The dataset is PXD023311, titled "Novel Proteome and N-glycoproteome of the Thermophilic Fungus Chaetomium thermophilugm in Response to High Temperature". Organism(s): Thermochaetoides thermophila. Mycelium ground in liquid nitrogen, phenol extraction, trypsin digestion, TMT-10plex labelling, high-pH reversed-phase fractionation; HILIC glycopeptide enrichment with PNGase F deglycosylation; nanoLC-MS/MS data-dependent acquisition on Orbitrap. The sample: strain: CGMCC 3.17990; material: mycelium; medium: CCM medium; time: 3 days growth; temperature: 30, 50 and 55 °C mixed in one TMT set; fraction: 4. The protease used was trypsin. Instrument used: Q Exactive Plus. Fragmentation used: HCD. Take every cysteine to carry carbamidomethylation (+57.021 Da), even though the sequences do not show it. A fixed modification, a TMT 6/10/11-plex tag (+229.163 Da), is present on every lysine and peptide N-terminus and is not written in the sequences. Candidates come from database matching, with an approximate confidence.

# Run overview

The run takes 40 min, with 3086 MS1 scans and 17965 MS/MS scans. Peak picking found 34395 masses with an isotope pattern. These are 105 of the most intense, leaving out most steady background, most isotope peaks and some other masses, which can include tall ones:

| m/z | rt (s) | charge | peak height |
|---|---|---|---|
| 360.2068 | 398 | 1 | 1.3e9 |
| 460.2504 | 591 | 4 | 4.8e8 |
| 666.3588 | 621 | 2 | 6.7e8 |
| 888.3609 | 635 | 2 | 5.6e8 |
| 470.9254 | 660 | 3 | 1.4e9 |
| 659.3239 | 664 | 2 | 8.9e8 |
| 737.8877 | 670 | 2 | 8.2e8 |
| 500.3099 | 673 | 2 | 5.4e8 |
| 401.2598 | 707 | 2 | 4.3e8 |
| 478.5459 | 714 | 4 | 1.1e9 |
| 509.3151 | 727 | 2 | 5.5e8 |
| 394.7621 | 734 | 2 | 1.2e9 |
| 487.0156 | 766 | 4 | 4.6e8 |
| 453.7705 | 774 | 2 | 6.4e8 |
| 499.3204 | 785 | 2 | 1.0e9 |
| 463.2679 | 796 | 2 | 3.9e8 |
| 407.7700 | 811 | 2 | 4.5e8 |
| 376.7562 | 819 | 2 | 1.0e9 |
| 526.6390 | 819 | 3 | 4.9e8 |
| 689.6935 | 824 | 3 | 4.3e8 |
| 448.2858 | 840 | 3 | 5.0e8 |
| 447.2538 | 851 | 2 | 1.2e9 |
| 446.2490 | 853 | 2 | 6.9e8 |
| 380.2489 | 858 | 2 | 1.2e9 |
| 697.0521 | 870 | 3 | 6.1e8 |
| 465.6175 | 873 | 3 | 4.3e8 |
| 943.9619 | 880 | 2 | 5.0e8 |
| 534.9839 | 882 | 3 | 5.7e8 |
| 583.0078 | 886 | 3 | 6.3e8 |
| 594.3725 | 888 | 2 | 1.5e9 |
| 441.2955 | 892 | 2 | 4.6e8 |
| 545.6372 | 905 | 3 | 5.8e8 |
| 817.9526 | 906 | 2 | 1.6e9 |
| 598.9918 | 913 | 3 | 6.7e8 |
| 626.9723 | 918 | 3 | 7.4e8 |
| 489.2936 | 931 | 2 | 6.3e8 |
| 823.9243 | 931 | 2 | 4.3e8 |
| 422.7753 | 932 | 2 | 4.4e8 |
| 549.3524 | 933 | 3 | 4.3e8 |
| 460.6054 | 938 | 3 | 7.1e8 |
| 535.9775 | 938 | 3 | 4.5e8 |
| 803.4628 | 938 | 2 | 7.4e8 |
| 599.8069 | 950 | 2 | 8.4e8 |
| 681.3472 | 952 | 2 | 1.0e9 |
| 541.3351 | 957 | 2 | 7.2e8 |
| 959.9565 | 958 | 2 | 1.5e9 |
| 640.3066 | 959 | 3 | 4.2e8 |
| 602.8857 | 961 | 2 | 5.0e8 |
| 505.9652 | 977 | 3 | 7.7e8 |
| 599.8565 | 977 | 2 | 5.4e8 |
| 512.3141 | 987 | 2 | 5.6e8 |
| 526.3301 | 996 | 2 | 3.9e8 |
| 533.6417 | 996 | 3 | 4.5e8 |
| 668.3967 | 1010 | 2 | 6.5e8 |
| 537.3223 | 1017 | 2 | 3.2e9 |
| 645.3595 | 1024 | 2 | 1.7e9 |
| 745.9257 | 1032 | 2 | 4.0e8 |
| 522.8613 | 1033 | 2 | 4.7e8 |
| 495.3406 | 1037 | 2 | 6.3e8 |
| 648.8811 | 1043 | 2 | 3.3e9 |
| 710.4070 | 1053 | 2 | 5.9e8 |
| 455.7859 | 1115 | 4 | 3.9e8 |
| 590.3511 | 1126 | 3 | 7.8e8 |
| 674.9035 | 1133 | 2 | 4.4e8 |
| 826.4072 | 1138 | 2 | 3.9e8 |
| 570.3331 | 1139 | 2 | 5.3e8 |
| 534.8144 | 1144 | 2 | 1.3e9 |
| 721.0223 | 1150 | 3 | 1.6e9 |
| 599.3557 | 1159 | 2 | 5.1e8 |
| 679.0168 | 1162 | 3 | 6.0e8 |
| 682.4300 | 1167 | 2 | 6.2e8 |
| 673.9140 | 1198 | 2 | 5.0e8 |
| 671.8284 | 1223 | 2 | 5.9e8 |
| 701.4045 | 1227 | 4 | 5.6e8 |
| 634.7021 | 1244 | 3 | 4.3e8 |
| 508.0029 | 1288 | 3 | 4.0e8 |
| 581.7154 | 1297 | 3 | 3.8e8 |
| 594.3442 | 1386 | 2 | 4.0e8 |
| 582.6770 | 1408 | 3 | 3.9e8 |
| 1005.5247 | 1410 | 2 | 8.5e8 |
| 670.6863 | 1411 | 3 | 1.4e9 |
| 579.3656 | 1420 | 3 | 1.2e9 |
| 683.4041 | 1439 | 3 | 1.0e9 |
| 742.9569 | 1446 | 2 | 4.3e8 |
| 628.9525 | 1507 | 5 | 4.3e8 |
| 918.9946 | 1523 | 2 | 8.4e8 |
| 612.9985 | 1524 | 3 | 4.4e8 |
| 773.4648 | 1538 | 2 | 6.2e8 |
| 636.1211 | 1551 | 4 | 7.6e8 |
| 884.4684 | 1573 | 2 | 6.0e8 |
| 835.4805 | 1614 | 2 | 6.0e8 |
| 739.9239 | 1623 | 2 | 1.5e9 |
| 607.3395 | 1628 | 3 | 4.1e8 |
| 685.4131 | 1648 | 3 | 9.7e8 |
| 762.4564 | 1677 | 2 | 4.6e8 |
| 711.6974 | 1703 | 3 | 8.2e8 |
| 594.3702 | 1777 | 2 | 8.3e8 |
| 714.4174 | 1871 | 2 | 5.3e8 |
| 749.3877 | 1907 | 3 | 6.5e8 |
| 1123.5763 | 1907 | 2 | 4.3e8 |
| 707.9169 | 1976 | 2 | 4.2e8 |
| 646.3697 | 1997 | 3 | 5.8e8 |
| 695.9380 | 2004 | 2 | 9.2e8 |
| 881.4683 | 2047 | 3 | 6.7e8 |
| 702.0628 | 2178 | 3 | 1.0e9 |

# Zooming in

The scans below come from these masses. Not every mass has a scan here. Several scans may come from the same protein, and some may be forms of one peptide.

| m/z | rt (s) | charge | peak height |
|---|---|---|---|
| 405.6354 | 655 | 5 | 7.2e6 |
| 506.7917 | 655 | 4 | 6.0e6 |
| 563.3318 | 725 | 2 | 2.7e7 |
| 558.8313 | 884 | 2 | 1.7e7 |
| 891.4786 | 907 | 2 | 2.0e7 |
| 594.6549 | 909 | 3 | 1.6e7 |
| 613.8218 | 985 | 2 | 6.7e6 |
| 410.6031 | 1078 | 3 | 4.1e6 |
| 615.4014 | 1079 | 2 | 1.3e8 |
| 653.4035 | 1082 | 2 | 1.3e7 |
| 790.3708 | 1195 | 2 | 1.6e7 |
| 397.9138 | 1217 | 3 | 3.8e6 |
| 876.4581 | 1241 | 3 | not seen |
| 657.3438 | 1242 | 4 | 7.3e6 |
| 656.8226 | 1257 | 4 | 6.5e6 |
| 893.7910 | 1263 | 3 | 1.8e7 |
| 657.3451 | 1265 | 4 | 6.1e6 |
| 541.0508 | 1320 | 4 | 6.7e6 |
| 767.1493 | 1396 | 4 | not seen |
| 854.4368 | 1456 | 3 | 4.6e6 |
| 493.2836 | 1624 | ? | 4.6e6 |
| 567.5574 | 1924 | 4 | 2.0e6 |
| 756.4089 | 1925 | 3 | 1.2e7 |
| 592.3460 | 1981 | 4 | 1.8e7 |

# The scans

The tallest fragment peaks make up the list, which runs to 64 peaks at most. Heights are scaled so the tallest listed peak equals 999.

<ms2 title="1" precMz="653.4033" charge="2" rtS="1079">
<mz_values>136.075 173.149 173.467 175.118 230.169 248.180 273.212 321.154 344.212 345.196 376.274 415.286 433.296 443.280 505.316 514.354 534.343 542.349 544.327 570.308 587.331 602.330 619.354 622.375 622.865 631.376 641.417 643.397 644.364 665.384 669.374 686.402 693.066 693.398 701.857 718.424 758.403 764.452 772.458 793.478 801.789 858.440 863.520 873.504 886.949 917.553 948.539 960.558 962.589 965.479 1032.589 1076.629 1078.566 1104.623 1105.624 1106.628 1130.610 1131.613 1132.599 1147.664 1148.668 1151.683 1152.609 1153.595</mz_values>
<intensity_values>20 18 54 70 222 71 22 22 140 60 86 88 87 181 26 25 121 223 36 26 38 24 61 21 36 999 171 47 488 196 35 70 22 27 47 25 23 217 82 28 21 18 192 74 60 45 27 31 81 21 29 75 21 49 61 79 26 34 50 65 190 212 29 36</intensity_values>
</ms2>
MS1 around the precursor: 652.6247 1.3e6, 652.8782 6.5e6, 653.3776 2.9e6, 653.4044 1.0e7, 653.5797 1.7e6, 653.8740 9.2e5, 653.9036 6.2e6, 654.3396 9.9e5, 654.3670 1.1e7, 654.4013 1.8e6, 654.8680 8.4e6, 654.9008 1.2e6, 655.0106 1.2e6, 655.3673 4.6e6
Peptide call: NVVVMTGK
Certainty: 0.99
Runners-up: n/a
Protein: Thiamine biosynthetic bifunctional enzyme-like protein (CTHT_0024040, G0S545, Chaetomium thermophilum)
Assignments: y1 at 376.274, y2 at 433.296, y3 at 534.343, y4 at 665.384, y5 at 764.452, y6 at 863.520, y7 at 962.589, b1 at 344.212, b2 at 443.280, b3 at 542.349, b4 at 641.417, b5 at 772.458, b6 at 873.504, a2 at 415.286, a3 at 514.354, cleaved tag at 230.169

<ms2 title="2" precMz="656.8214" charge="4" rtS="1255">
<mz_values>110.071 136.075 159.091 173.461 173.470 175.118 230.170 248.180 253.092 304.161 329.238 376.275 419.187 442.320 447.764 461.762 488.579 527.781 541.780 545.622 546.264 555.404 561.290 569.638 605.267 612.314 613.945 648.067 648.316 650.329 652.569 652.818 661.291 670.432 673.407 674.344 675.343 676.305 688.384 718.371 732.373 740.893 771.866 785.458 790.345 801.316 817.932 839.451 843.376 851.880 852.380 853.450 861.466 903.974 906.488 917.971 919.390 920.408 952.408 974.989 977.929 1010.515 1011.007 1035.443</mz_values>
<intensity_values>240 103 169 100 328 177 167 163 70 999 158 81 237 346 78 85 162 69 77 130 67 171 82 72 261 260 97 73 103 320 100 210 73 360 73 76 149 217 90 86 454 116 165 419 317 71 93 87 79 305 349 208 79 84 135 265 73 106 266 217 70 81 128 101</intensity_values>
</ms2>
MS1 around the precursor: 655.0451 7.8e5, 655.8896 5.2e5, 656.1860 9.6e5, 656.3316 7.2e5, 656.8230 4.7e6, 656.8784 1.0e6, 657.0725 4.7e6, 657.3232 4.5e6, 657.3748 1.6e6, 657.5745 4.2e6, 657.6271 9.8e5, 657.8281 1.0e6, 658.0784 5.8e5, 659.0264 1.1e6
Peptide call: VLIN[+0.9840]DHCLREPGAENAWDER
Certainty: 0.99
Runners-up: n/a
Protein: O-methyltransferase C-terminal domain-containing protein (CTHT_0014040, G0S1L6, Chaetomium thermophilum)
Assignments: y1 at 175.118, y2 at 304.161, y3 at 419.187, y4 at 605.267, y5 at 676.305, y6 at 790.345, y7 at 919.390, y13(2+) at 771.866, y14(2+) at 851.880, y15(2+) at 920.408, y15(3+) at 613.945, y16(2+) at 977.929, y17(2+) at 1035.443, b1 at 329.238, b2 at 442.320, b3 at 555.404, b4 at 670.432, b5 at 785.458, b6(2+) at 461.762, b7(2+) at 541.780, b10(2+) at 740.893, b12(2+) at 817.932, b12(3+) at 545.622, b13(2+) at 853.450, b14(2+) at 917.971, b14(3+) at 612.314, b15(2+) at 974.989, b15(3+) at 650.329, b16(2+) at 1010.515, y14-17(2+) at 843.376, b10-17(2+) at 732.373, parent-17(4+) at 652.569, int DH at 253.092, immonium H at 110.071, immonium W at 159.091, cleaved tag at 230.170, parent-17(4+) isotope at 652.818, y14(2+) isotope at 852.380

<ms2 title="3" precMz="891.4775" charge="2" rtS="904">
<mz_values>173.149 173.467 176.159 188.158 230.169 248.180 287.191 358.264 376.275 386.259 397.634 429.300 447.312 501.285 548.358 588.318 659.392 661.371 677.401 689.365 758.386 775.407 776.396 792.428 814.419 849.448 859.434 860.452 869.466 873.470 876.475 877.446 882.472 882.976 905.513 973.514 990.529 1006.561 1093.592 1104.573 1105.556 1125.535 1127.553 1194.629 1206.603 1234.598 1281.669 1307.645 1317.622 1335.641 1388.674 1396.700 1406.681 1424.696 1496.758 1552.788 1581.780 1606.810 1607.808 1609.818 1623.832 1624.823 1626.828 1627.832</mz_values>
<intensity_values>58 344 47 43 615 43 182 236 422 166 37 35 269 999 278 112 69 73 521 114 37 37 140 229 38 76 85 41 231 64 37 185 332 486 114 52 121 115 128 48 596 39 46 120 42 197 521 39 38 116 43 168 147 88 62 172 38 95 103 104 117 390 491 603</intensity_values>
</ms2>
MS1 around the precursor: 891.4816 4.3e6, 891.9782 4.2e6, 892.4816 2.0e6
Peptide call: GVDSTSTLDETAK
Certainty: 0.99
Runners-up: n/a
Protein: Thiamine biosynthetic bifunctional enzyme-like protein (CTHT_0024040, G0S545, Chaetomium thermophilum)
Assignments: y1 at 376.275, y2 at 447.312, y3 at 548.358, y4 at 677.401, y5 at 792.428, y6 at 905.513, y7 at 1006.561, y8 at 1093.592, y9 at 1194.629, y10 at 1281.669, y11 at 1396.700, b1 at 287.191, b2 at 386.259, b3 at 501.285, b4 at 588.318, b5 at 689.365, b6 at 776.396, b7 at 877.446, b8 at 990.529, b9 at 1105.556, b10 at 1234.598, b11 at 1335.641, b12 at 1406.681, y2-18 at 429.300, y4-18 at 659.392, y5-17 at 775.407, b6-18 at 758.386, b7-18 at 859.434, b11-18 at 1317.622, b12-18 at 1388.674, a2 at 358.264, a5 at 661.371, a7 at 849.448, a10 at 1206.603, a11 at 1307.645, parent-18(2+) at 882.472, cleaved tag at 230.169, parent-18(2+) isotope at 882.976

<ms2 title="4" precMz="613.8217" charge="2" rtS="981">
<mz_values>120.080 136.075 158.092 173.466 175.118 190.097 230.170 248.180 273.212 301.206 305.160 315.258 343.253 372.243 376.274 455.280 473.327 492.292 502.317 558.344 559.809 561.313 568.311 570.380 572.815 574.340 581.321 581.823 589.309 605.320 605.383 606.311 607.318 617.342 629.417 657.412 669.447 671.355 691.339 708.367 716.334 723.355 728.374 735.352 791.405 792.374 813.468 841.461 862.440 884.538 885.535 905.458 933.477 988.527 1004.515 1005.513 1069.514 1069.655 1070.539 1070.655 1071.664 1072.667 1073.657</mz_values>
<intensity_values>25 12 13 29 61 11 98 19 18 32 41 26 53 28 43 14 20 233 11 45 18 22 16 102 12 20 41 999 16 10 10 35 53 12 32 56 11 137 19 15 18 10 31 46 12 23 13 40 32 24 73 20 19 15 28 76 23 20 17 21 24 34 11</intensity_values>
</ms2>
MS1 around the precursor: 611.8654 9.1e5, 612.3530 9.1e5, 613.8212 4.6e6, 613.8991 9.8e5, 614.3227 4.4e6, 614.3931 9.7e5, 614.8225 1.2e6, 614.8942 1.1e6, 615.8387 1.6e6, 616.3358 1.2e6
Peptide call: AAM[+15.9949]TN[+0.9840]GIFR
Certainty: 0.99
Runners-up: n/a
Protein: O-methyltransferase C-terminal domain-containing protein (CTHT_0014040, G0S1L6, Chaetomium thermophilum)
Assignments: y1 at 175.118, y4 at 492.292, y5 at 607.318, y6 at 708.367, b1 at 301.206, b2 at 372.243, b5 at 735.352, b6 at 792.374, b7 at 905.458, y1-17 at 158.092, y2-17 at 305.160, y6-17 at 691.339, y7-64 at 791.405, y8-64 at 862.440, b3-64 at 455.280, b5-64 at 671.355, b6-64 at 728.374, b7-64 at 841.461, b8-64 at 988.527, a1 at 273.212, parent-64(2+) at 581.823, immonium F at 120.080, cleaved tag at 230.170

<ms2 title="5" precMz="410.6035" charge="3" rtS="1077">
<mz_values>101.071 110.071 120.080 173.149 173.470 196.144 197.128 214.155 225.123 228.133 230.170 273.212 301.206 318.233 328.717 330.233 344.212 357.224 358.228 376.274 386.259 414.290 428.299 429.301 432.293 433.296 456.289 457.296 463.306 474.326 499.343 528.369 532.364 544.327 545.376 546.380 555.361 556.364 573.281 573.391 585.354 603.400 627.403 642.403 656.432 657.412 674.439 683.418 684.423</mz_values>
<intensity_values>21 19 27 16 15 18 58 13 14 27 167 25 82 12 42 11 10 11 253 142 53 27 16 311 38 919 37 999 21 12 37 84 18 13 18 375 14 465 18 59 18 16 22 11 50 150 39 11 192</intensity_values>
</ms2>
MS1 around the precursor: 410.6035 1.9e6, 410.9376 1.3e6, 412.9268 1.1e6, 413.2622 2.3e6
Peptide call: AGVVQLGK
Certainty: 0.99
Runners-up: n/a
Protein: Uncharacterized protein (CTHT_0044120, G0S908, Chaetomium thermophilum)
Assignments: y1 at 376.274, y2 at 433.296, y3 at 546.380, y4 at 674.439, b1 at 301.206, b2 at 358.228, b3 at 457.296, b4 at 556.364, b5 at 684.423, y3-18 at 528.369, y4-18 at 656.432, y4-17 at 657.412, a1 at 273.212, a2 at 330.233, a3 at 429.301, int VQ at 228.133, immonium Q at 101.071, cleaved tag at 230.170

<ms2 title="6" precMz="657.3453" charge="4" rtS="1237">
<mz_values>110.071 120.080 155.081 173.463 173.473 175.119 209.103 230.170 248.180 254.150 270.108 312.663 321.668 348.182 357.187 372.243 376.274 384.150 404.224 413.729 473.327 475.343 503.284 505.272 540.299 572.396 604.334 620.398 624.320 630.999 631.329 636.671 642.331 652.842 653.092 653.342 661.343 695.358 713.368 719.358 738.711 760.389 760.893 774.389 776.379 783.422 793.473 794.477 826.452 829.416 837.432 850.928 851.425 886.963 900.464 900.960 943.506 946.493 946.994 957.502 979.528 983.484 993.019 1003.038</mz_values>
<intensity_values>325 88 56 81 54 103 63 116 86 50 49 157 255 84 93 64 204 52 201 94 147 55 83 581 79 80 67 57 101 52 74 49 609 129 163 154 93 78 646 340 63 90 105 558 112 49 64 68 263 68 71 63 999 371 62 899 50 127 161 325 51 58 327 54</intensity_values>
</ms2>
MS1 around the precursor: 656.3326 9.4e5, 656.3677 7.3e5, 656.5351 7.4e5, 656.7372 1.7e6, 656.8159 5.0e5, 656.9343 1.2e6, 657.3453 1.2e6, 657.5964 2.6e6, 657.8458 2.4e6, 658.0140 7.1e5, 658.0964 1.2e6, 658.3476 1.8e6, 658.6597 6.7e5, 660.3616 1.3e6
Peptide call: AAMTN[+0.9840]GIFREPEPGVIAHTAASR
Certainty: 0.99
Runners-up: n/a
Protein: O-methyltransferase C-terminal domain-containing protein (CTHT_0014040, G0S1L6, Chaetomium thermophilum)
Assignments: y1 at 175.119, y4 at 404.224, y5 at 505.272, y6 at 642.331, y6(2+) at 321.668, y7 at 713.368, y7(2+) at 357.187, y8 at 826.452, y8(2+) at 413.729, y11(2+) at 540.299, y13(2+) at 653.342, y18(3+) at 636.671, b2 at 372.243, b3 at 503.284, b4 at 604.334, b5 at 719.358, b6 at 776.379, b10(2+) at 661.343, b12(2+) at 774.389, b14(2+) at 851.425, b15(2+) at 900.960, b16(2+) at 957.502, b17(2+) at 993.019, y6-18 at 624.320, y6-18(2+) at 312.663, y7-18 at 695.358, y7-18(2+) at 348.182, parent-18(4+) at 652.842, parent-17(4+) at 653.092, int PG at 155.081, int AH at 209.103, int PGV at 254.150, immonium H at 110.071, immonium F at 120.080, cleaved tag at 230.170

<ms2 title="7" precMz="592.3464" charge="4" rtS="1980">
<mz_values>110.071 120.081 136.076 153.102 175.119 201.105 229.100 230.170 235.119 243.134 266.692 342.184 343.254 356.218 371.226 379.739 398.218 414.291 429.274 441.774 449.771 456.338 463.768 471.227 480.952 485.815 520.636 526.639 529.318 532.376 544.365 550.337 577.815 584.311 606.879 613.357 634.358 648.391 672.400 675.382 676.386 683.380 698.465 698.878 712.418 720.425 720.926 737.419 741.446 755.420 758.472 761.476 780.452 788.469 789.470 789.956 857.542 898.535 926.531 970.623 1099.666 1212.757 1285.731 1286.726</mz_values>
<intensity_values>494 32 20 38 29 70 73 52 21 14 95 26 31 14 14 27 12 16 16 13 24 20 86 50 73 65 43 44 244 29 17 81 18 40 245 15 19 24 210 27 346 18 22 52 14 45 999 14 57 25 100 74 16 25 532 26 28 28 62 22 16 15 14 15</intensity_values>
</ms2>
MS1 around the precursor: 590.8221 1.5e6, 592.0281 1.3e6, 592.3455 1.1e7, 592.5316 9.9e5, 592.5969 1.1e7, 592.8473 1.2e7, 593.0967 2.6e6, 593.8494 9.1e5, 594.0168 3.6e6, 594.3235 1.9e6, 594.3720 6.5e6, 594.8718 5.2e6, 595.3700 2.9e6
Peptide call: IADFLHPMLELVPEKR
Certainty: 0.99
Runners-up: n/a
Protein: non-specific serine/threonine protein kinase (CTHT_0004130, G0RZT6, Chaetomium thermophilum)
Assignments: y1 at 175.119, y2 at 532.376, y2(2+) at 266.692, y4 at 758.472, y4(2+) at 379.739, y5 at 857.542, y5(2+) at 429.274, y6 at 970.623, y6(2+) at 485.815, y7 at 1099.666, y7(2+) at 550.337, y8 at 1212.757, y8(2+) at 606.879, y9(2+) at 672.400, y10(2+) at 720.926, y10(3+) at 480.952, y11(3+) at 526.639, y13(3+) at 613.357, y15(3+) at 675.382, b1 at 343.254, b2 at 414.291, b3 at 529.318, b4 at 676.386, b5 at 789.470, b6 at 926.531, b6(2+) at 463.768, b8(2+) at 577.815, b9(2+) at 634.358, b10(2+) at 698.878, b11(2+) at 755.420, y4-17 at 741.446, y4-17(2+) at 371.226, y10-17(2+) at 712.418, y11-18(2+) at 780.452, a4 at 648.391, a5 at 761.476, a6 at 898.535, int PM-28 at 201.105, int PM at 229.100, int HP at 235.119, int LE at 243.134, int PML at 342.184, int LEL at 356.218, int FLH at 398.218, int PMLE at 471.227, int PMLEL at 584.311, int PMLELV at 683.380, immonium H at 110.071, immonium F at 120.081, cleaved tag at 230.170

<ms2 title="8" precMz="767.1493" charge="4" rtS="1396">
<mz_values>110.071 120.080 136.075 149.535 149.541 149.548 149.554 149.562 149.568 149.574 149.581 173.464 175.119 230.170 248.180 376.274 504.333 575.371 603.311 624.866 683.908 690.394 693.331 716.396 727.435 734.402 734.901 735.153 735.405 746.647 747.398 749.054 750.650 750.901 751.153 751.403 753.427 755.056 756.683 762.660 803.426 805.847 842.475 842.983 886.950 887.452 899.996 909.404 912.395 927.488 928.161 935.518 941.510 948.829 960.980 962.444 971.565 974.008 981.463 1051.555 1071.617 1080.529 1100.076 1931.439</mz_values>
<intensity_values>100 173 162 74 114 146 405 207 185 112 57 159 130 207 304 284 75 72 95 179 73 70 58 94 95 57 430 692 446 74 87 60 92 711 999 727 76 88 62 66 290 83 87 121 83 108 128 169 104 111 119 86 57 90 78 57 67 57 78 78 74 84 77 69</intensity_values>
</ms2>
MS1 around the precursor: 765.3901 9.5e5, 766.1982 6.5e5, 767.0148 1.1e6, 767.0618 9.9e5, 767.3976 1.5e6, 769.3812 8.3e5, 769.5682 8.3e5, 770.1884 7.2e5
Peptide call: VNCISPGYM[+15.9949]DTELNRVPALDAQK
Certainty: 0.98
Runners-up: n/a
Protein: Uncharacterized protein (CTHT_0044120, G0S908, Chaetomium thermophilum)
Assignments: y1 at 376.274, y2 at 504.333, y3 at 575.371, y4 at 690.394, y7 at 971.565, y11(2+) at 727.435, y13(2+) at 842.475, y14(2+) at 899.996, y18(3+) at 755.056, b3 at 603.311, b4 at 716.396, b5 at 803.426, parent-64(4+) at 751.153, immonium Y at 136.075, cleaved tag at 230.170, parent-64(4+) isotope at 751.403, y13(2+) isotope at 842.983

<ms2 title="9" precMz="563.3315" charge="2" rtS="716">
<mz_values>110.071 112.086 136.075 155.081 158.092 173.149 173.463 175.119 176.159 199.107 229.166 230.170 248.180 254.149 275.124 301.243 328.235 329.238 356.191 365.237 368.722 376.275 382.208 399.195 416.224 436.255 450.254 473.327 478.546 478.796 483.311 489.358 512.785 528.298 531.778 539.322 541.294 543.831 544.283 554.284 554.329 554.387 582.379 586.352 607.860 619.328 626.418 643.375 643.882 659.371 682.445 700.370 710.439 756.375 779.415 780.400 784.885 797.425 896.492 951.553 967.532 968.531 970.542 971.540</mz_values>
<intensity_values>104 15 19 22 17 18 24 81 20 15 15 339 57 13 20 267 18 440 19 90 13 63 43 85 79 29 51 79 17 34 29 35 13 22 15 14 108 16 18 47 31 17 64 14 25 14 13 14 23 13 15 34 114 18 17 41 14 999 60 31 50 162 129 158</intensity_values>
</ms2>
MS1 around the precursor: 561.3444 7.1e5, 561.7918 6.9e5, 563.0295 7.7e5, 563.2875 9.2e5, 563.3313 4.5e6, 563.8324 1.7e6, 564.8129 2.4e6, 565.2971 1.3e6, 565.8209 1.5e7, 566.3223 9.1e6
Peptide call: VPGVQPGSR
Certainty: 0.99
Runners-up: n/a
Protein: non-specific serine/threonine protein kinase (CTHT_0004130, G0RZT6, Chaetomium thermophilum)
Assignments: y1 at 175.119, y4 at 416.224, y5 at 544.283, y7 at 700.370, y8 at 797.425, b1 at 329.238, b3 at 483.311, b4 at 582.379, b5 at 710.439, y1-17 at 158.092, y4-17 at 399.195, y8-18 at 779.415, y8-17 at 780.400, a1 at 301.243, a4 at 554.387, a5 at 682.445, parent-18(2+) at 554.329, int PG at 155.081, int PGV at 254.149, int PGVQ at 382.208, immonium R-17 at 112.086, cleaved tag at 230.170

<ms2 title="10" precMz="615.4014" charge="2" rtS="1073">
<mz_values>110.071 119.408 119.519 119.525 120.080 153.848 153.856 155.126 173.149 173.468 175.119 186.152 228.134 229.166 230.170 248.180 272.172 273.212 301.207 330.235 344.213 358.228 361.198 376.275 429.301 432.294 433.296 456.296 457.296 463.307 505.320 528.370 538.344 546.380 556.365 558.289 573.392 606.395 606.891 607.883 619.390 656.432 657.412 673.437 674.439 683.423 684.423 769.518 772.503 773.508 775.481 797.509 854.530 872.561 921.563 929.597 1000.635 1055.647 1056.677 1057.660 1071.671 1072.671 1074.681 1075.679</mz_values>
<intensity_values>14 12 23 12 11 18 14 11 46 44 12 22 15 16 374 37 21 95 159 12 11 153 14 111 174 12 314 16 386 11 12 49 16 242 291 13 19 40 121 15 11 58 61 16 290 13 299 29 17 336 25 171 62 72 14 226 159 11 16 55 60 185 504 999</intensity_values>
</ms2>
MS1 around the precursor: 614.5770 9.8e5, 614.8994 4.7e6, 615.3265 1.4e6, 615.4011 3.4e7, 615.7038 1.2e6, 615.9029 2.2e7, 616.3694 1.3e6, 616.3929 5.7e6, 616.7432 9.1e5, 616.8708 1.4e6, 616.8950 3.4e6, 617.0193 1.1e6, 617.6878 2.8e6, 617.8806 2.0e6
The same neutral mass as scan 5, at another charge and at about the same time. Shared peaks include scan 5's b2, b3, b4, b5, y1, y2, y3 and y4.
Peptide call: AGVVQLGK
Certainty: 0.99
Runners-up: n/a
Protein: Uncharacterized protein (CTHT_0044120, G0S908, Chaetomium thermophilum)
Assignments: y1 at 376.275, y2 at 433.296, y3 at 546.380, y4 at 674.439, y5 at 773.508, y7 at 929.597, b1 at 301.207, b2 at 358.228, b3 at 457.296, b4 at 556.365, b5 at 684.423, b6 at 797.509, b7 at 854.530, y3-18 at 528.370, y4-18 at 656.432, y4-17 at 657.412, a1 at 273.212, a2 at 330.235, a3 at 429.301, a6 at 769.518, parent-18(2+) at 606.395, parent-17(2+) at 606.891, int VQ at 228.134, cleaved tag at 230.170

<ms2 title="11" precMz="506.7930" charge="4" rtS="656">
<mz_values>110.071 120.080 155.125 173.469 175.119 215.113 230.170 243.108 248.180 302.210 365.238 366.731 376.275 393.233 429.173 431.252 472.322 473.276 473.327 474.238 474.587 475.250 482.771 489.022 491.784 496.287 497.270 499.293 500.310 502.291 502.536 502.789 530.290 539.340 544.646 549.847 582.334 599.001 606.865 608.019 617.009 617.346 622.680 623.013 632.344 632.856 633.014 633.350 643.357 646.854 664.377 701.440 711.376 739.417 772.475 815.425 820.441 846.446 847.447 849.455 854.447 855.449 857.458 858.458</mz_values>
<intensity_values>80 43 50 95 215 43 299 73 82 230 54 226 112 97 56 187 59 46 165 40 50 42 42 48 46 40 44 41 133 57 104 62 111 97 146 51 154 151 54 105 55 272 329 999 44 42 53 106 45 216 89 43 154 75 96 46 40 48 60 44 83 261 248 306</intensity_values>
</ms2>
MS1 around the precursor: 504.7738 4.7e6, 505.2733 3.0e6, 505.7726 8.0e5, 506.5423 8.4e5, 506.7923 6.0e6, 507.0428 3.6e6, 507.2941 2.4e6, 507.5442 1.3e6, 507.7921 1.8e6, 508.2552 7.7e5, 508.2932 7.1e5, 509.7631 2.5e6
Peptide call: YHFKEEEAKR
Certainty: 0.95
Runners-up: n/a
Protein: non-specific serine/threonine protein kinase (CTHT_0004130, G0RZT6, Chaetomium thermophilum)
Assignments: y1 at 175.119, y3(2+) at 302.210, y4(2+) at 366.731, y5(2+) at 431.252, y9(3+) at 544.646, b1 at 393.233, b2 at 530.290, b5(2+) at 582.334, b6(2+) at 646.854, b7(2+) at 711.376, b7(3+) at 474.587, b9(3+) at 617.346, y8-17(2+) at 739.417, a1 at 365.238, parent-18(4+) at 502.291, parent-17(4+) at 502.536, immonium H at 110.071, immonium F at 120.080, cleaved tag at 230.170, parent-17(4+) isotope at 502.789

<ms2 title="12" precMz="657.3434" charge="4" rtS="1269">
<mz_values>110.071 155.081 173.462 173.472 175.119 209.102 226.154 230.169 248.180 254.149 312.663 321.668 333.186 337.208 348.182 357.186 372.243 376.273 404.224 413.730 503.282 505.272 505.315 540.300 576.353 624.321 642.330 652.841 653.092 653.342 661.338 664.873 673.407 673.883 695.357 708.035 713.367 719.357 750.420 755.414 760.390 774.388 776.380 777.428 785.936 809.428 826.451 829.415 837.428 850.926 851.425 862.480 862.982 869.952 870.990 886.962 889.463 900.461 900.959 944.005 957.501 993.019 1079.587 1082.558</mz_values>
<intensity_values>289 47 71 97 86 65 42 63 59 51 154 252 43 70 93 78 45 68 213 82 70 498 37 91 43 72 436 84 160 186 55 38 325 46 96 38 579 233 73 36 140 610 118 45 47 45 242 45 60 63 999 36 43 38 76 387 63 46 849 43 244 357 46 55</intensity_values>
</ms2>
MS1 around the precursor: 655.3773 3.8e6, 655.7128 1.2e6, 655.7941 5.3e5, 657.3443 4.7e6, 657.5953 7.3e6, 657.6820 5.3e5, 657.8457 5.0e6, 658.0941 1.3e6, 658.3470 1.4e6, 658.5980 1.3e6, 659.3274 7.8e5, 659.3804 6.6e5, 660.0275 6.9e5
Same precursor as scan 6. Shared peaks include that scan's y6, y6(2+), y7, y7(2+), y8, y8(2+), y11(2+) and y13(2+).
Peptide call: AAMTN[+0.9840]GIFREPEPGVIAHTAASR
Certainty: 0.98
Runners-up: n/a
Protein: O-methyltransferase C-terminal domain-containing protein (CTHT_0014040, G0S1L6, Chaetomium thermophilum)
Assignments: y1 at 175.119, y3 at 333.186, y4 at 404.224, y5 at 505.272, y6 at 642.330, y6(2+) at 321.668, y7 at 713.367, y7(2+) at 357.186, y8 at 826.451, y8(2+) at 413.730, y11 at 1079.587, y11(2+) at 540.300, y13(2+) at 653.342, b2 at 372.243, b3 at 503.282, b5 at 719.357, b6 at 776.380, b7 at 889.463, b10(2+) at 661.338, b12(2+) at 774.388, b14(2+) at 851.425, b15(2+) at 900.959, b16(2+) at 957.501, b17(2+) at 993.019, b18(3+) at 708.035, y6-18 at 624.321, y6-18(2+) at 312.663, y7-18 at 695.357, y7-18(2+) at 348.182, y8-17 at 809.428, parent-18(4+) at 652.841, parent-17(4+) at 653.092, int PG at 155.081, int AH at 209.102, int PGV at 254.149, immonium H at 110.071, cleaved tag at 230.169

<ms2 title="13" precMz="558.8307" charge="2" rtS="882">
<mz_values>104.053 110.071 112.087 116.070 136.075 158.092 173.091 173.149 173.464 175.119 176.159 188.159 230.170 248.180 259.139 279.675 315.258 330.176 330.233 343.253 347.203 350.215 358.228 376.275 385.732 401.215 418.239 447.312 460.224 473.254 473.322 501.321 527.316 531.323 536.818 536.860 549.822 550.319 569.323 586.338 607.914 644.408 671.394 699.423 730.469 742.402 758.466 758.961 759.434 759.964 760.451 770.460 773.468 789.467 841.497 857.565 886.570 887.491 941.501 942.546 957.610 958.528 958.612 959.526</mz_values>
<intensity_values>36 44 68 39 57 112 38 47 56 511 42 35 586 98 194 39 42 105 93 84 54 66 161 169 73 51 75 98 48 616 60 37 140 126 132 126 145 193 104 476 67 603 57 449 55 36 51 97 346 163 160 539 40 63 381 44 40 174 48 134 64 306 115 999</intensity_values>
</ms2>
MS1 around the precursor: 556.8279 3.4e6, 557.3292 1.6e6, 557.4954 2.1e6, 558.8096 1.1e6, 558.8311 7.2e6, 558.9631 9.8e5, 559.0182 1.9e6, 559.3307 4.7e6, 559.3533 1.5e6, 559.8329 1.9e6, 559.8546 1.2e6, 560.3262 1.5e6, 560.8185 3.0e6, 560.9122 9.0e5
Peptide call: QDIIAATR
Certainty: 0.99
Runners-up: n/a
Protein: O-methyltransferase C-terminal domain-containing protein (CTHT_0014040, G0S1L6, Chaetomium thermophilum)
Assignments: y1 at 175.119, y3 at 347.203, y4 at 418.239, y5 at 531.323, y6 at 644.408, y7 at 759.434, b1 at 358.228, b2 at 473.254, b3 at 586.338, b4 at 699.423, b5 at 770.460, b6 at 841.497, b7 at 942.546, y1-17 at 158.092, y2-17 at 259.139, y3-17 at 330.176, y4-17 at 401.215, y7-17 at 742.402, a1 at 330.233, parent-18(2+) at 549.822, parent-17(2+) at 550.319, int AT at 173.091, immonium R-17 at 112.087, cleaved tag at 230.170

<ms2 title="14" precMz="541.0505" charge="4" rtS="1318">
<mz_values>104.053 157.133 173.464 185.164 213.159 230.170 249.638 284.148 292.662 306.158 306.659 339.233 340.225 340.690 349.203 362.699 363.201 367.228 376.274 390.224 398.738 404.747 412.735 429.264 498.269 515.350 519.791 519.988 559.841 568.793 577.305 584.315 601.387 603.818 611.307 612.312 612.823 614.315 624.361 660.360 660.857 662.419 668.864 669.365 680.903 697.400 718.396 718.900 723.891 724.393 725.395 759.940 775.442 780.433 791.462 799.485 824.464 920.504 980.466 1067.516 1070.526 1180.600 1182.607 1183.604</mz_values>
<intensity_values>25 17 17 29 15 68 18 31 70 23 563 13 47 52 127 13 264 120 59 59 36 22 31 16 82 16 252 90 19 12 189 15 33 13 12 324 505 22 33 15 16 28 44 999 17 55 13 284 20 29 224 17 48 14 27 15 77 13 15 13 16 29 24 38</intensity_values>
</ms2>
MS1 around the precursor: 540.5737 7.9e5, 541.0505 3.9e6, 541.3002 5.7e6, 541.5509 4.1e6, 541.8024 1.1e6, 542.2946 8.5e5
Peptide call: HMNLVLADTEEFRK
Certainty: 0.99
Runners-up: n/a
Protein: Sm protein B (CTHT_0072980, G0SHQ3, Chaetomium thermophilum)
Assignments: y1 at 376.274, y3(2+) at 340.225, y4(2+) at 404.747, y6(2+) at 519.791, y7(2+) at 577.305, y9(2+) at 669.365, y10(2+) at 718.900, y11(2+) at 775.442, b1 at 367.228, b2 at 498.269, b2(2+) at 249.638, b3 at 612.312, b3(2+) at 306.659, b4 at 725.395, b4(2+) at 363.201, b5 at 824.464, b5(2+) at 412.735, y2-17 at 515.350, y3-17 at 662.419, y4-17 at 791.462, y5-17 at 920.504, y7-17(2+) at 568.793, y9-18(2+) at 660.360, y9-17(2+) at 660.857, a1 at 339.233, a3 at 584.315, a4 at 697.400, int LV-28 at 185.164, int LV at 213.159, immonium M at 104.053, cleaved tag at 230.170

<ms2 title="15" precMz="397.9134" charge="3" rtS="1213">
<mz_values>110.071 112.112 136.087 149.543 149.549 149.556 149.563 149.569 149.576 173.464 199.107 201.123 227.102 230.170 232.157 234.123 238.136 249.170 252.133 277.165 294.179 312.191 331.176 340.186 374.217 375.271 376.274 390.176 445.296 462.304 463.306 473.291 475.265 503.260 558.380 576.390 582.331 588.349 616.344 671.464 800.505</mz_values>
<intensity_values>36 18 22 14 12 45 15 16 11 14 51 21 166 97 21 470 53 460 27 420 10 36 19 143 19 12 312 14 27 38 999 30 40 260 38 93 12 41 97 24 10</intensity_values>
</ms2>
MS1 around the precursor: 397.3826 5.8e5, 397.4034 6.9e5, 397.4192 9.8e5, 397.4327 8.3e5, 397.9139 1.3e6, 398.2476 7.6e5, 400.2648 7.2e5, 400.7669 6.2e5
Peptide call: SADLLSK
Certainty: 0.80
Runners-up: n/a
Protein: non-specific serine/threonine protein kinase (CTHT_0004130, G0RZT6, Chaetomium thermophilum), if the peptide is right
Assignments: y1 at 376.274, y2 at 463.306, y2(2+) at 232.157, y3 at 576.390, b3 at 503.260, b4 at 616.344, y2-18 at 445.296, y3-18 at 558.380, y4-18 at 671.464, a3 at 475.265, int LS at 201.123, cleaved tag at 230.170

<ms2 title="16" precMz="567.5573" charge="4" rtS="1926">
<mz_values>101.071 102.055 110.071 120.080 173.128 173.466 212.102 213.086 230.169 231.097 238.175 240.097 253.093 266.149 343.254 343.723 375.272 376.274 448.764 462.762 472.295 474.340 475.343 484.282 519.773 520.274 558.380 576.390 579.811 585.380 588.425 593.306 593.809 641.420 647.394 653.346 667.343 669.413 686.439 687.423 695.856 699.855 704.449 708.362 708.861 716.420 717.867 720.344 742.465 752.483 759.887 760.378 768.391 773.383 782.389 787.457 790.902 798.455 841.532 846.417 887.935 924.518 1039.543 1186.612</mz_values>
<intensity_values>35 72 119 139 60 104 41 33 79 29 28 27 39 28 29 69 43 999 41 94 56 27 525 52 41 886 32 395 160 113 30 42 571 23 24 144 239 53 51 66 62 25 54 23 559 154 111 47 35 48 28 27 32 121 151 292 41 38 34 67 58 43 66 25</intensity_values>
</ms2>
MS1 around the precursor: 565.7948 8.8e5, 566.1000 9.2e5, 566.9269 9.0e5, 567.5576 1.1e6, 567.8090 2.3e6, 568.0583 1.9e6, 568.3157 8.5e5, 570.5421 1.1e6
Peptide call: IELMAHDFFTEQTVK
Certainty: 0.99
Runners-up: n/a
Protein: O-methyltransferase C-terminal domain-containing protein (CTHT_0014040, G0S1L6, Chaetomium thermophilum)
Assignments: y1 at 376.274, y2 at 475.343, y2(2+) at 238.175, y3 at 576.390, y4 at 704.449, b1 at 343.254, b2 at 472.295, b3 at 585.380, b4 at 716.420, b5 at 787.457, b6 at 924.518, b6(2+) at 462.762, b7 at 1039.543, b7(2+) at 520.274, b8 at 1186.612, b8(2+) at 593.809, b9(2+) at 667.343, b10(2+) at 717.867, b11(2+) at 782.389, b12(2+) at 846.417, y3-18 at 558.380, y4-18 at 686.439, y4-17 at 687.423, y4-18(2+) at 343.723, b10-18(2+) at 708.861, b11-18(2+) at 773.383, b13-18(2+) at 887.935, int TE-18 at 213.086, int TE at 231.097, int HD at 253.093, immonium Q at 101.071, immonium E at 102.055, immonium H at 110.071, immonium F at 120.080, cleaved tag at 230.169

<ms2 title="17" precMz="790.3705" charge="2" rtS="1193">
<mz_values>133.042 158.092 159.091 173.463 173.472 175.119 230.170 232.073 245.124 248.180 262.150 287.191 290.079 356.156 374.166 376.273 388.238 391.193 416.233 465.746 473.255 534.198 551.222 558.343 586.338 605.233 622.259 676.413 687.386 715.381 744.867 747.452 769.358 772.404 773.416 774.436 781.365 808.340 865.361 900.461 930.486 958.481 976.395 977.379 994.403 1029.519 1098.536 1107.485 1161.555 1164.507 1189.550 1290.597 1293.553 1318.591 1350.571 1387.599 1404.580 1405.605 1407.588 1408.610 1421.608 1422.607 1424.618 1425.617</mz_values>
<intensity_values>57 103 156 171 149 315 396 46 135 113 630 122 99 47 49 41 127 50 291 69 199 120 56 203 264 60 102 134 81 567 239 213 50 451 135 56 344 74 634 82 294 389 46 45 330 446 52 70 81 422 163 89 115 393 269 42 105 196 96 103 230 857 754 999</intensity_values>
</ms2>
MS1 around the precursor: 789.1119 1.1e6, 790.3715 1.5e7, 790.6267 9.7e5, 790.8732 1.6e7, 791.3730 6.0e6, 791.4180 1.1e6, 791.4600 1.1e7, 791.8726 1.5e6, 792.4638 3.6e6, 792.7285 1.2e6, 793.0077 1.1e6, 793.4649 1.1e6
Peptide call: GEGIEGWACESR
Certainty: 0.99
Runners-up: n/a
Protein: non-specific serine/threonine protein kinase (CTHT_0004130, G0RZT6, Chaetomium thermophilum)
Assignments: y1 at 175.119, y2 at 262.150, y3 at 391.193, y4 at 551.222, y5 at 622.259, y6 at 808.340, y7 at 865.361, y8 at 994.403, y9 at 1107.485, y10 at 1164.507, y11 at 1293.553, b1 at 287.191, b2 at 416.233, b3 at 473.255, b4 at 586.338, b5 at 715.381, b6 at 772.404, b7 at 958.481, b8 at 1029.519, b9 at 1189.550, b10 at 1318.591, y1-17 at 158.092, y2-17 at 245.124, y3-17 at 374.166, y4-17 at 534.198, y5-17 at 605.233, y8-18 at 976.395, y8-17 at 977.379, a2 at 388.238, a4 at 558.343, a5 at 687.386, a7 at 930.486, a9 at 1161.555, a10 at 1290.597, parent-18(2+) at 781.365, int AC at 232.073, int CE at 290.079, immonium C(cam) at 133.042, immonium W at 159.091, cleaved tag at 230.170

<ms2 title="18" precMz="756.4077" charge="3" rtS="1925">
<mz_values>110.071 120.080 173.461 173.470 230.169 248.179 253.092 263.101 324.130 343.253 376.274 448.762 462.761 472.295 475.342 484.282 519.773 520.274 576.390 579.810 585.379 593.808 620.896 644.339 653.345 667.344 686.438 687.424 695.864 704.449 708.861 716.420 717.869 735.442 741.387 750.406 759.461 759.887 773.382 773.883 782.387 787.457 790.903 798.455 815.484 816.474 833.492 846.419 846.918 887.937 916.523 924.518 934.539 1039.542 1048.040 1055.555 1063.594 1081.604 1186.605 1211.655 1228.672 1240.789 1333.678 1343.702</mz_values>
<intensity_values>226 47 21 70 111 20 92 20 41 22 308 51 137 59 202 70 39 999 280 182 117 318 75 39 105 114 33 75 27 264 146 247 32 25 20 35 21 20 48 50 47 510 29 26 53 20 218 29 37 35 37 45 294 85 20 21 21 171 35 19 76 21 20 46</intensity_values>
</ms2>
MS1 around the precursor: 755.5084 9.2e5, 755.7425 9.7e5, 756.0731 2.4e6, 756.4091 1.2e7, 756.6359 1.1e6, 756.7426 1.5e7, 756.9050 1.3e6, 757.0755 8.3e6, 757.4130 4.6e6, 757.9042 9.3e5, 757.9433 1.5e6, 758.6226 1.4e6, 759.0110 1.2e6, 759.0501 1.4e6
The same neutral mass as scan 16, in a different charge state and at about the same time. The peaks in common include scan 16's b9(2+), b10(2+), b11(2+), b12(2+), y1, y2, y3 and y4.
Peptide call: IELMAHDFFTEQTVK
Certainty: 0.99
Runners-up: n/a
Protein: O-methyltransferase C-terminal domain-containing protein (CTHT_0014040, G0S1L6, Chaetomium thermophilum)
Assignments: y1 at 376.274, y2 at 475.342, y3 at 576.390, y4 at 704.449, y5 at 833.492, y6 at 934.539, y7 at 1081.604, y8 at 1228.672, y9 at 1343.702, b1 at 343.253, b2 at 472.295, b3 at 585.379, b4 at 716.420, b5 at 787.457, b6 at 924.518, b6(2+) at 462.761, b7 at 1039.542, b7(2+) at 520.274, b8 at 1186.605, b8(2+) at 593.808, b9 at 1333.678, b9(2+) at 667.344, b10(2+) at 717.869, b11(2+) at 782.387, b12(2+) at 846.419, y4-18 at 686.438, y4-17 at 687.424, y5-18 at 815.484, y6-18 at 916.523, y7-18 at 1063.594, y8-17 at 1211.655, b10-18(2+) at 708.861, b11-18(2+) at 773.382, b13-18(2+) at 887.937, a5 at 759.461, parent-18(3+) at 750.406, int HD at 253.092, int DF at 263.101, int AHD at 324.130, immonium H at 110.071, immonium F at 120.080, cleaved tag at 230.169, b11-18(2+) isotope at 773.883, b12(2+) isotope at 846.918

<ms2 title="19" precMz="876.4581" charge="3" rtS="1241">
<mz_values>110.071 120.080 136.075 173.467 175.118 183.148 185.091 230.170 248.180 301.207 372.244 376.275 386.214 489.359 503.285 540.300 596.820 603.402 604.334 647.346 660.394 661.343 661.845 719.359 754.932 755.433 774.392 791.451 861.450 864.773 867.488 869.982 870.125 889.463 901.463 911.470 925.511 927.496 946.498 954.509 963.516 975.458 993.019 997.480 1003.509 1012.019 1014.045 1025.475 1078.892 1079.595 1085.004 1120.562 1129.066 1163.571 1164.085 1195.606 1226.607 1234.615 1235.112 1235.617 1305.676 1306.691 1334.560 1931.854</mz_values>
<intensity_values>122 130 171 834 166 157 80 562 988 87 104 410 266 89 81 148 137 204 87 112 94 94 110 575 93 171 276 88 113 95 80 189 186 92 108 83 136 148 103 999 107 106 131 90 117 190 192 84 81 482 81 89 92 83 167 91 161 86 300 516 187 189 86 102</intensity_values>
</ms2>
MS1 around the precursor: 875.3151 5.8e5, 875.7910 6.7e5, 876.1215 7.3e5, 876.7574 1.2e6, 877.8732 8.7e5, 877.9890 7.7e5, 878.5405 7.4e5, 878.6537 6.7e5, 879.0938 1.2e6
Peptide call: AAMTN[+0.9840]GIFREPEPGVIAHTAASR as its M+1 isotope
Certainty: 0.75
Runners-up: n/a
Protein: O-methyltransferase C-terminal domain-containing protein (CTHT_0014040, G0S1L6, Chaetomium thermophilum), if the peptide is right
Assignments: y1 at 175.118, y9 at 925.511, y11 at 1079.595, y11(2+) at 540.300, y13 at 1305.676, y18(2+) at 954.509, y19(2+) at 1012.019, y22(2+) at 1163.571, b1 at 301.207, b2 at 372.244, b3 at 503.285, b4 at 604.334, b5 at 719.359, b7 at 889.463, b9(2+) at 596.820, b10(2+) at 661.343, b12(2+) at 774.392, b17(2+) at 993.019, y4-18 at 386.214, y19-17(2+) at 1003.509, parent-18(3+) at 870.125, immonium H at 110.071, immonium F at 120.080, cleaved tag at 230.170, b10(2+) isotope at 661.845, y13 isotope at 1306.691

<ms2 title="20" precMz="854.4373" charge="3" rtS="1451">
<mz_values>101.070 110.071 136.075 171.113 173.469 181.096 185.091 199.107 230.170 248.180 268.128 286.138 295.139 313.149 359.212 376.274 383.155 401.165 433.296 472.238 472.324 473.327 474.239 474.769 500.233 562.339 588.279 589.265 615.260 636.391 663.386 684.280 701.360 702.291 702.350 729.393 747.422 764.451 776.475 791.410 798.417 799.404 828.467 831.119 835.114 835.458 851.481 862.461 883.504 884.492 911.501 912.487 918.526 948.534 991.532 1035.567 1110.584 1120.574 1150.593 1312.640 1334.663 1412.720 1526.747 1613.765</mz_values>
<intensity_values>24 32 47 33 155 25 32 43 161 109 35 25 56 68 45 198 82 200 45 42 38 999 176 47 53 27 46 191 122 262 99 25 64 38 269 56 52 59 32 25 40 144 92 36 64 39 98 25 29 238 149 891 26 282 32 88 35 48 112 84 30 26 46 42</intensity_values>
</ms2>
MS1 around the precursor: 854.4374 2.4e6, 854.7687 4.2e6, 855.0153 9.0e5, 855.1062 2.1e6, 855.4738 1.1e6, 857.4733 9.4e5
Peptide call: EN[+0.9840]DLPIPTSDVDSPSQYPK
Certainty: 0.99
Runners-up: n/a
Protein: O-methyltransferase C-terminal domain-containing protein (CTHT_0014040, G0S1L6, Chaetomium thermophilum)
Assignments: y1 at 376.274, y2 at 473.327, y3 at 636.391, y4 at 764.451, y5 at 851.481, y6 at 948.534, y6(2+) at 474.769, y7 at 1035.567, y8 at 1150.593, b1 at 359.212, b2 at 474.239, b3 at 589.265, b4 at 702.350, b5 at 799.404, b6 at 912.487, b8 at 1110.584, b10 at 1312.640, b12 at 1526.747, b13 at 1613.765, y4-17 at 747.422, b7-18 at 991.532, a6 at 884.492, int PT-28 at 171.113, int PT-18 at 181.096, int SP at 185.091, int PT at 199.107, int PTS-18 at 268.128, int PTS at 286.138, int PSQ-18 at 295.139, int PSQ at 313.149, int PTSD at 401.165, int PTSDV at 500.233, int PTSDVD at 615.260, immonium Q at 101.070, immonium Y at 136.075, cleaved tag at 230.170

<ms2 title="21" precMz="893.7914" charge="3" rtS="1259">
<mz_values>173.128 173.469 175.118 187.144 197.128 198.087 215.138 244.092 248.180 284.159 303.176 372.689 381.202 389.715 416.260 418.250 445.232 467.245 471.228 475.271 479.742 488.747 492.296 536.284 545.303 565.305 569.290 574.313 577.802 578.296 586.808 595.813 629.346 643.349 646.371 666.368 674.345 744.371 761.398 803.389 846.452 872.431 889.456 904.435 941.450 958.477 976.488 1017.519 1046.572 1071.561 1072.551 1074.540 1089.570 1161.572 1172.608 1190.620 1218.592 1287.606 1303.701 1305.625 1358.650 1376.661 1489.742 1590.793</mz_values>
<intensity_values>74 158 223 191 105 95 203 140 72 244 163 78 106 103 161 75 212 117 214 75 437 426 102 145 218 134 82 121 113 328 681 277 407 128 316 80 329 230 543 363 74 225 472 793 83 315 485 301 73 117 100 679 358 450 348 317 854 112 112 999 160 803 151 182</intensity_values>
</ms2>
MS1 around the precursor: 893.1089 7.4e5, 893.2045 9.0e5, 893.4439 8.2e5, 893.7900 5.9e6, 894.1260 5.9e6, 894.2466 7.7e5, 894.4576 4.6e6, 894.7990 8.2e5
Peptide call: AFPEATSLTRAGFQFAFDTVDR as its M+3 isotope
Certainty: 0.40
Runners-up: n/a
Protein: O-methyltransferase C-terminal domain-containing protein (CTHT_0014040, G0S1L6, Chaetomium thermophilum), if the peptide is right
Assignments: y1 at 175.118, y15(2+) at 872.431, b6 at 846.452, b8 at 1046.572, b10 at 1303.701, b10-18(2+) at 643.349

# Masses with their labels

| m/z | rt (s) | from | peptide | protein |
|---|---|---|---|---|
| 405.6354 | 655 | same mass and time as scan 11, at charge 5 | YHFKEEEAKR | non-specific serine/threonine protein kinase (G0RZT6) |
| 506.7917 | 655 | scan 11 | YHFKEEEAKR | non-specific serine/threonine protein kinase (G0RZT6) |
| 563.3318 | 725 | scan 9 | VPGVQPGSR | non-specific serine/threonine protein kinase (G0RZT6) |
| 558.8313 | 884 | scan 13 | QDIIAATR | O-methyltransferase C-terminal domain-containing protein (G0S1L6) |
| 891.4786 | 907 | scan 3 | GVDSTSTLDETAK | Thiamine biosynthetic bifunctional enzyme-like protein (G0S545) |
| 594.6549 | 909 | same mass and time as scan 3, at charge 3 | GVDSTSTLDETAK | Thiamine biosynthetic bifunctional enzyme-like protein (G0S545) |
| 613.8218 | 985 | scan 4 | AAM[+15.9949]TN[+0.9840]GIFR | O-methyltransferase C-terminal domain-containing protein (G0S1L6) |
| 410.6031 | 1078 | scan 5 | AGVVQLGK | Uncharacterized protein (G0S908) |
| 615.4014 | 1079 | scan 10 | AGVVQLGK | Uncharacterized protein (G0S908) |
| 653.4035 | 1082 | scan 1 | NVVVMTGK | Thiamine biosynthetic bifunctional enzyme-like protein (G0S545) |
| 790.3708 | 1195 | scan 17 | GEGIEGWACESR | non-specific serine/threonine protein kinase (G0RZT6) |
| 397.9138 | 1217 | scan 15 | SADLLSK (uncertain) | non-specific serine/threonine protein kinase (G0RZT6), if the peptide is right |
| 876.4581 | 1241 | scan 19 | AAMTN[+0.9840]GIFREPEPGVIAHTAASR as its M+1 isotope (uncertain) | O-methyltransferase C-terminal domain-containing protein (G0S1L6), if the peptide is right |
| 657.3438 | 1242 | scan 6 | AAMTN[+0.9840]GIFREPEPGVIAHTAASR | O-methyltransferase C-terminal domain-containing protein (G0S1L6) |
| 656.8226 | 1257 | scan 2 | VLIN[+0.9840]DHCLREPGAENAWDER | O-methyltransferase C-terminal domain-containing protein (G0S1L6) |
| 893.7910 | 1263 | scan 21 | AFPEATSLTRAGFQFAFDTVDR as its M+3 isotope (only a guess) | O-methyltransferase C-terminal domain-containing protein (G0S1L6), if the peptide is right |
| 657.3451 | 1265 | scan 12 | AAMTN[+0.9840]GIFREPEPGVIAHTAASR | O-methyltransferase C-terminal domain-containing protein (G0S1L6) |
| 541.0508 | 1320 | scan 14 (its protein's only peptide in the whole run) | HMNLVLADTEEFRK | Sm protein B (G0SHQ3) (rests on one peptide) |
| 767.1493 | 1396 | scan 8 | VNCISPGYM[+15.9949]DTELNRVPALDAQK | Uncharacterized protein (G0S908) |
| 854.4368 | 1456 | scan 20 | EN[+0.9840]DLPIPTSDVDSPSQYPK | O-methyltransferase C-terminal domain-containing protein (G0S1L6) |
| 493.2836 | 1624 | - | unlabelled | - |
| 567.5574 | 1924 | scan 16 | IELMAHDFFTEQTVK | O-methyltransferase C-terminal domain-containing protein (G0S1L6) |
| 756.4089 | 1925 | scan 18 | IELMAHDFFTEQTVK | O-methyltransferase C-terminal domain-containing protein (G0S1L6) |
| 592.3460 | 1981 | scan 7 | IADFLHPMLELVPEKR | non-specific serine/threonine protein kinase (G0RZT6) |

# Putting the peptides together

- Scans 1 and 3: 2 peptides of Thiamine biosynthetic bifunctional enzyme-like protein (CTHT_0024040, G0S545, Chaetomium thermophilum). These scans cover residues 403-415 and 428-435 of its 546 residues.
- Scans 2, 4, 6, 12, 13, 16, 18 and 20: 6 peptides of O-methyltransferase C-terminal domain-containing protein (CTHT_0014040, G0S1L6, Chaetomium thermophilum). These scans cover residues 107-125, 135-142, 208-230, 387-401 and 437-456 of its 523 residues. Scans 19 and 21 may belong here too.
- Scans 5, 8 and 10: 2 peptides of Uncharacterized protein (CTHT_0044120, G0S908, Chaetomium thermophilum). These scans cover residues 245-252 and 265-287 of its 334 residues.
- Scans 7, 9, 11 and 17: 4 peptides of non-specific serine/threonine protein kinase (CTHT_0004130, G0RZT6, Chaetomium thermophilum). These scans cover residues 493-518 and 541-561 of its 563 residues. Scan 15 may belong here too.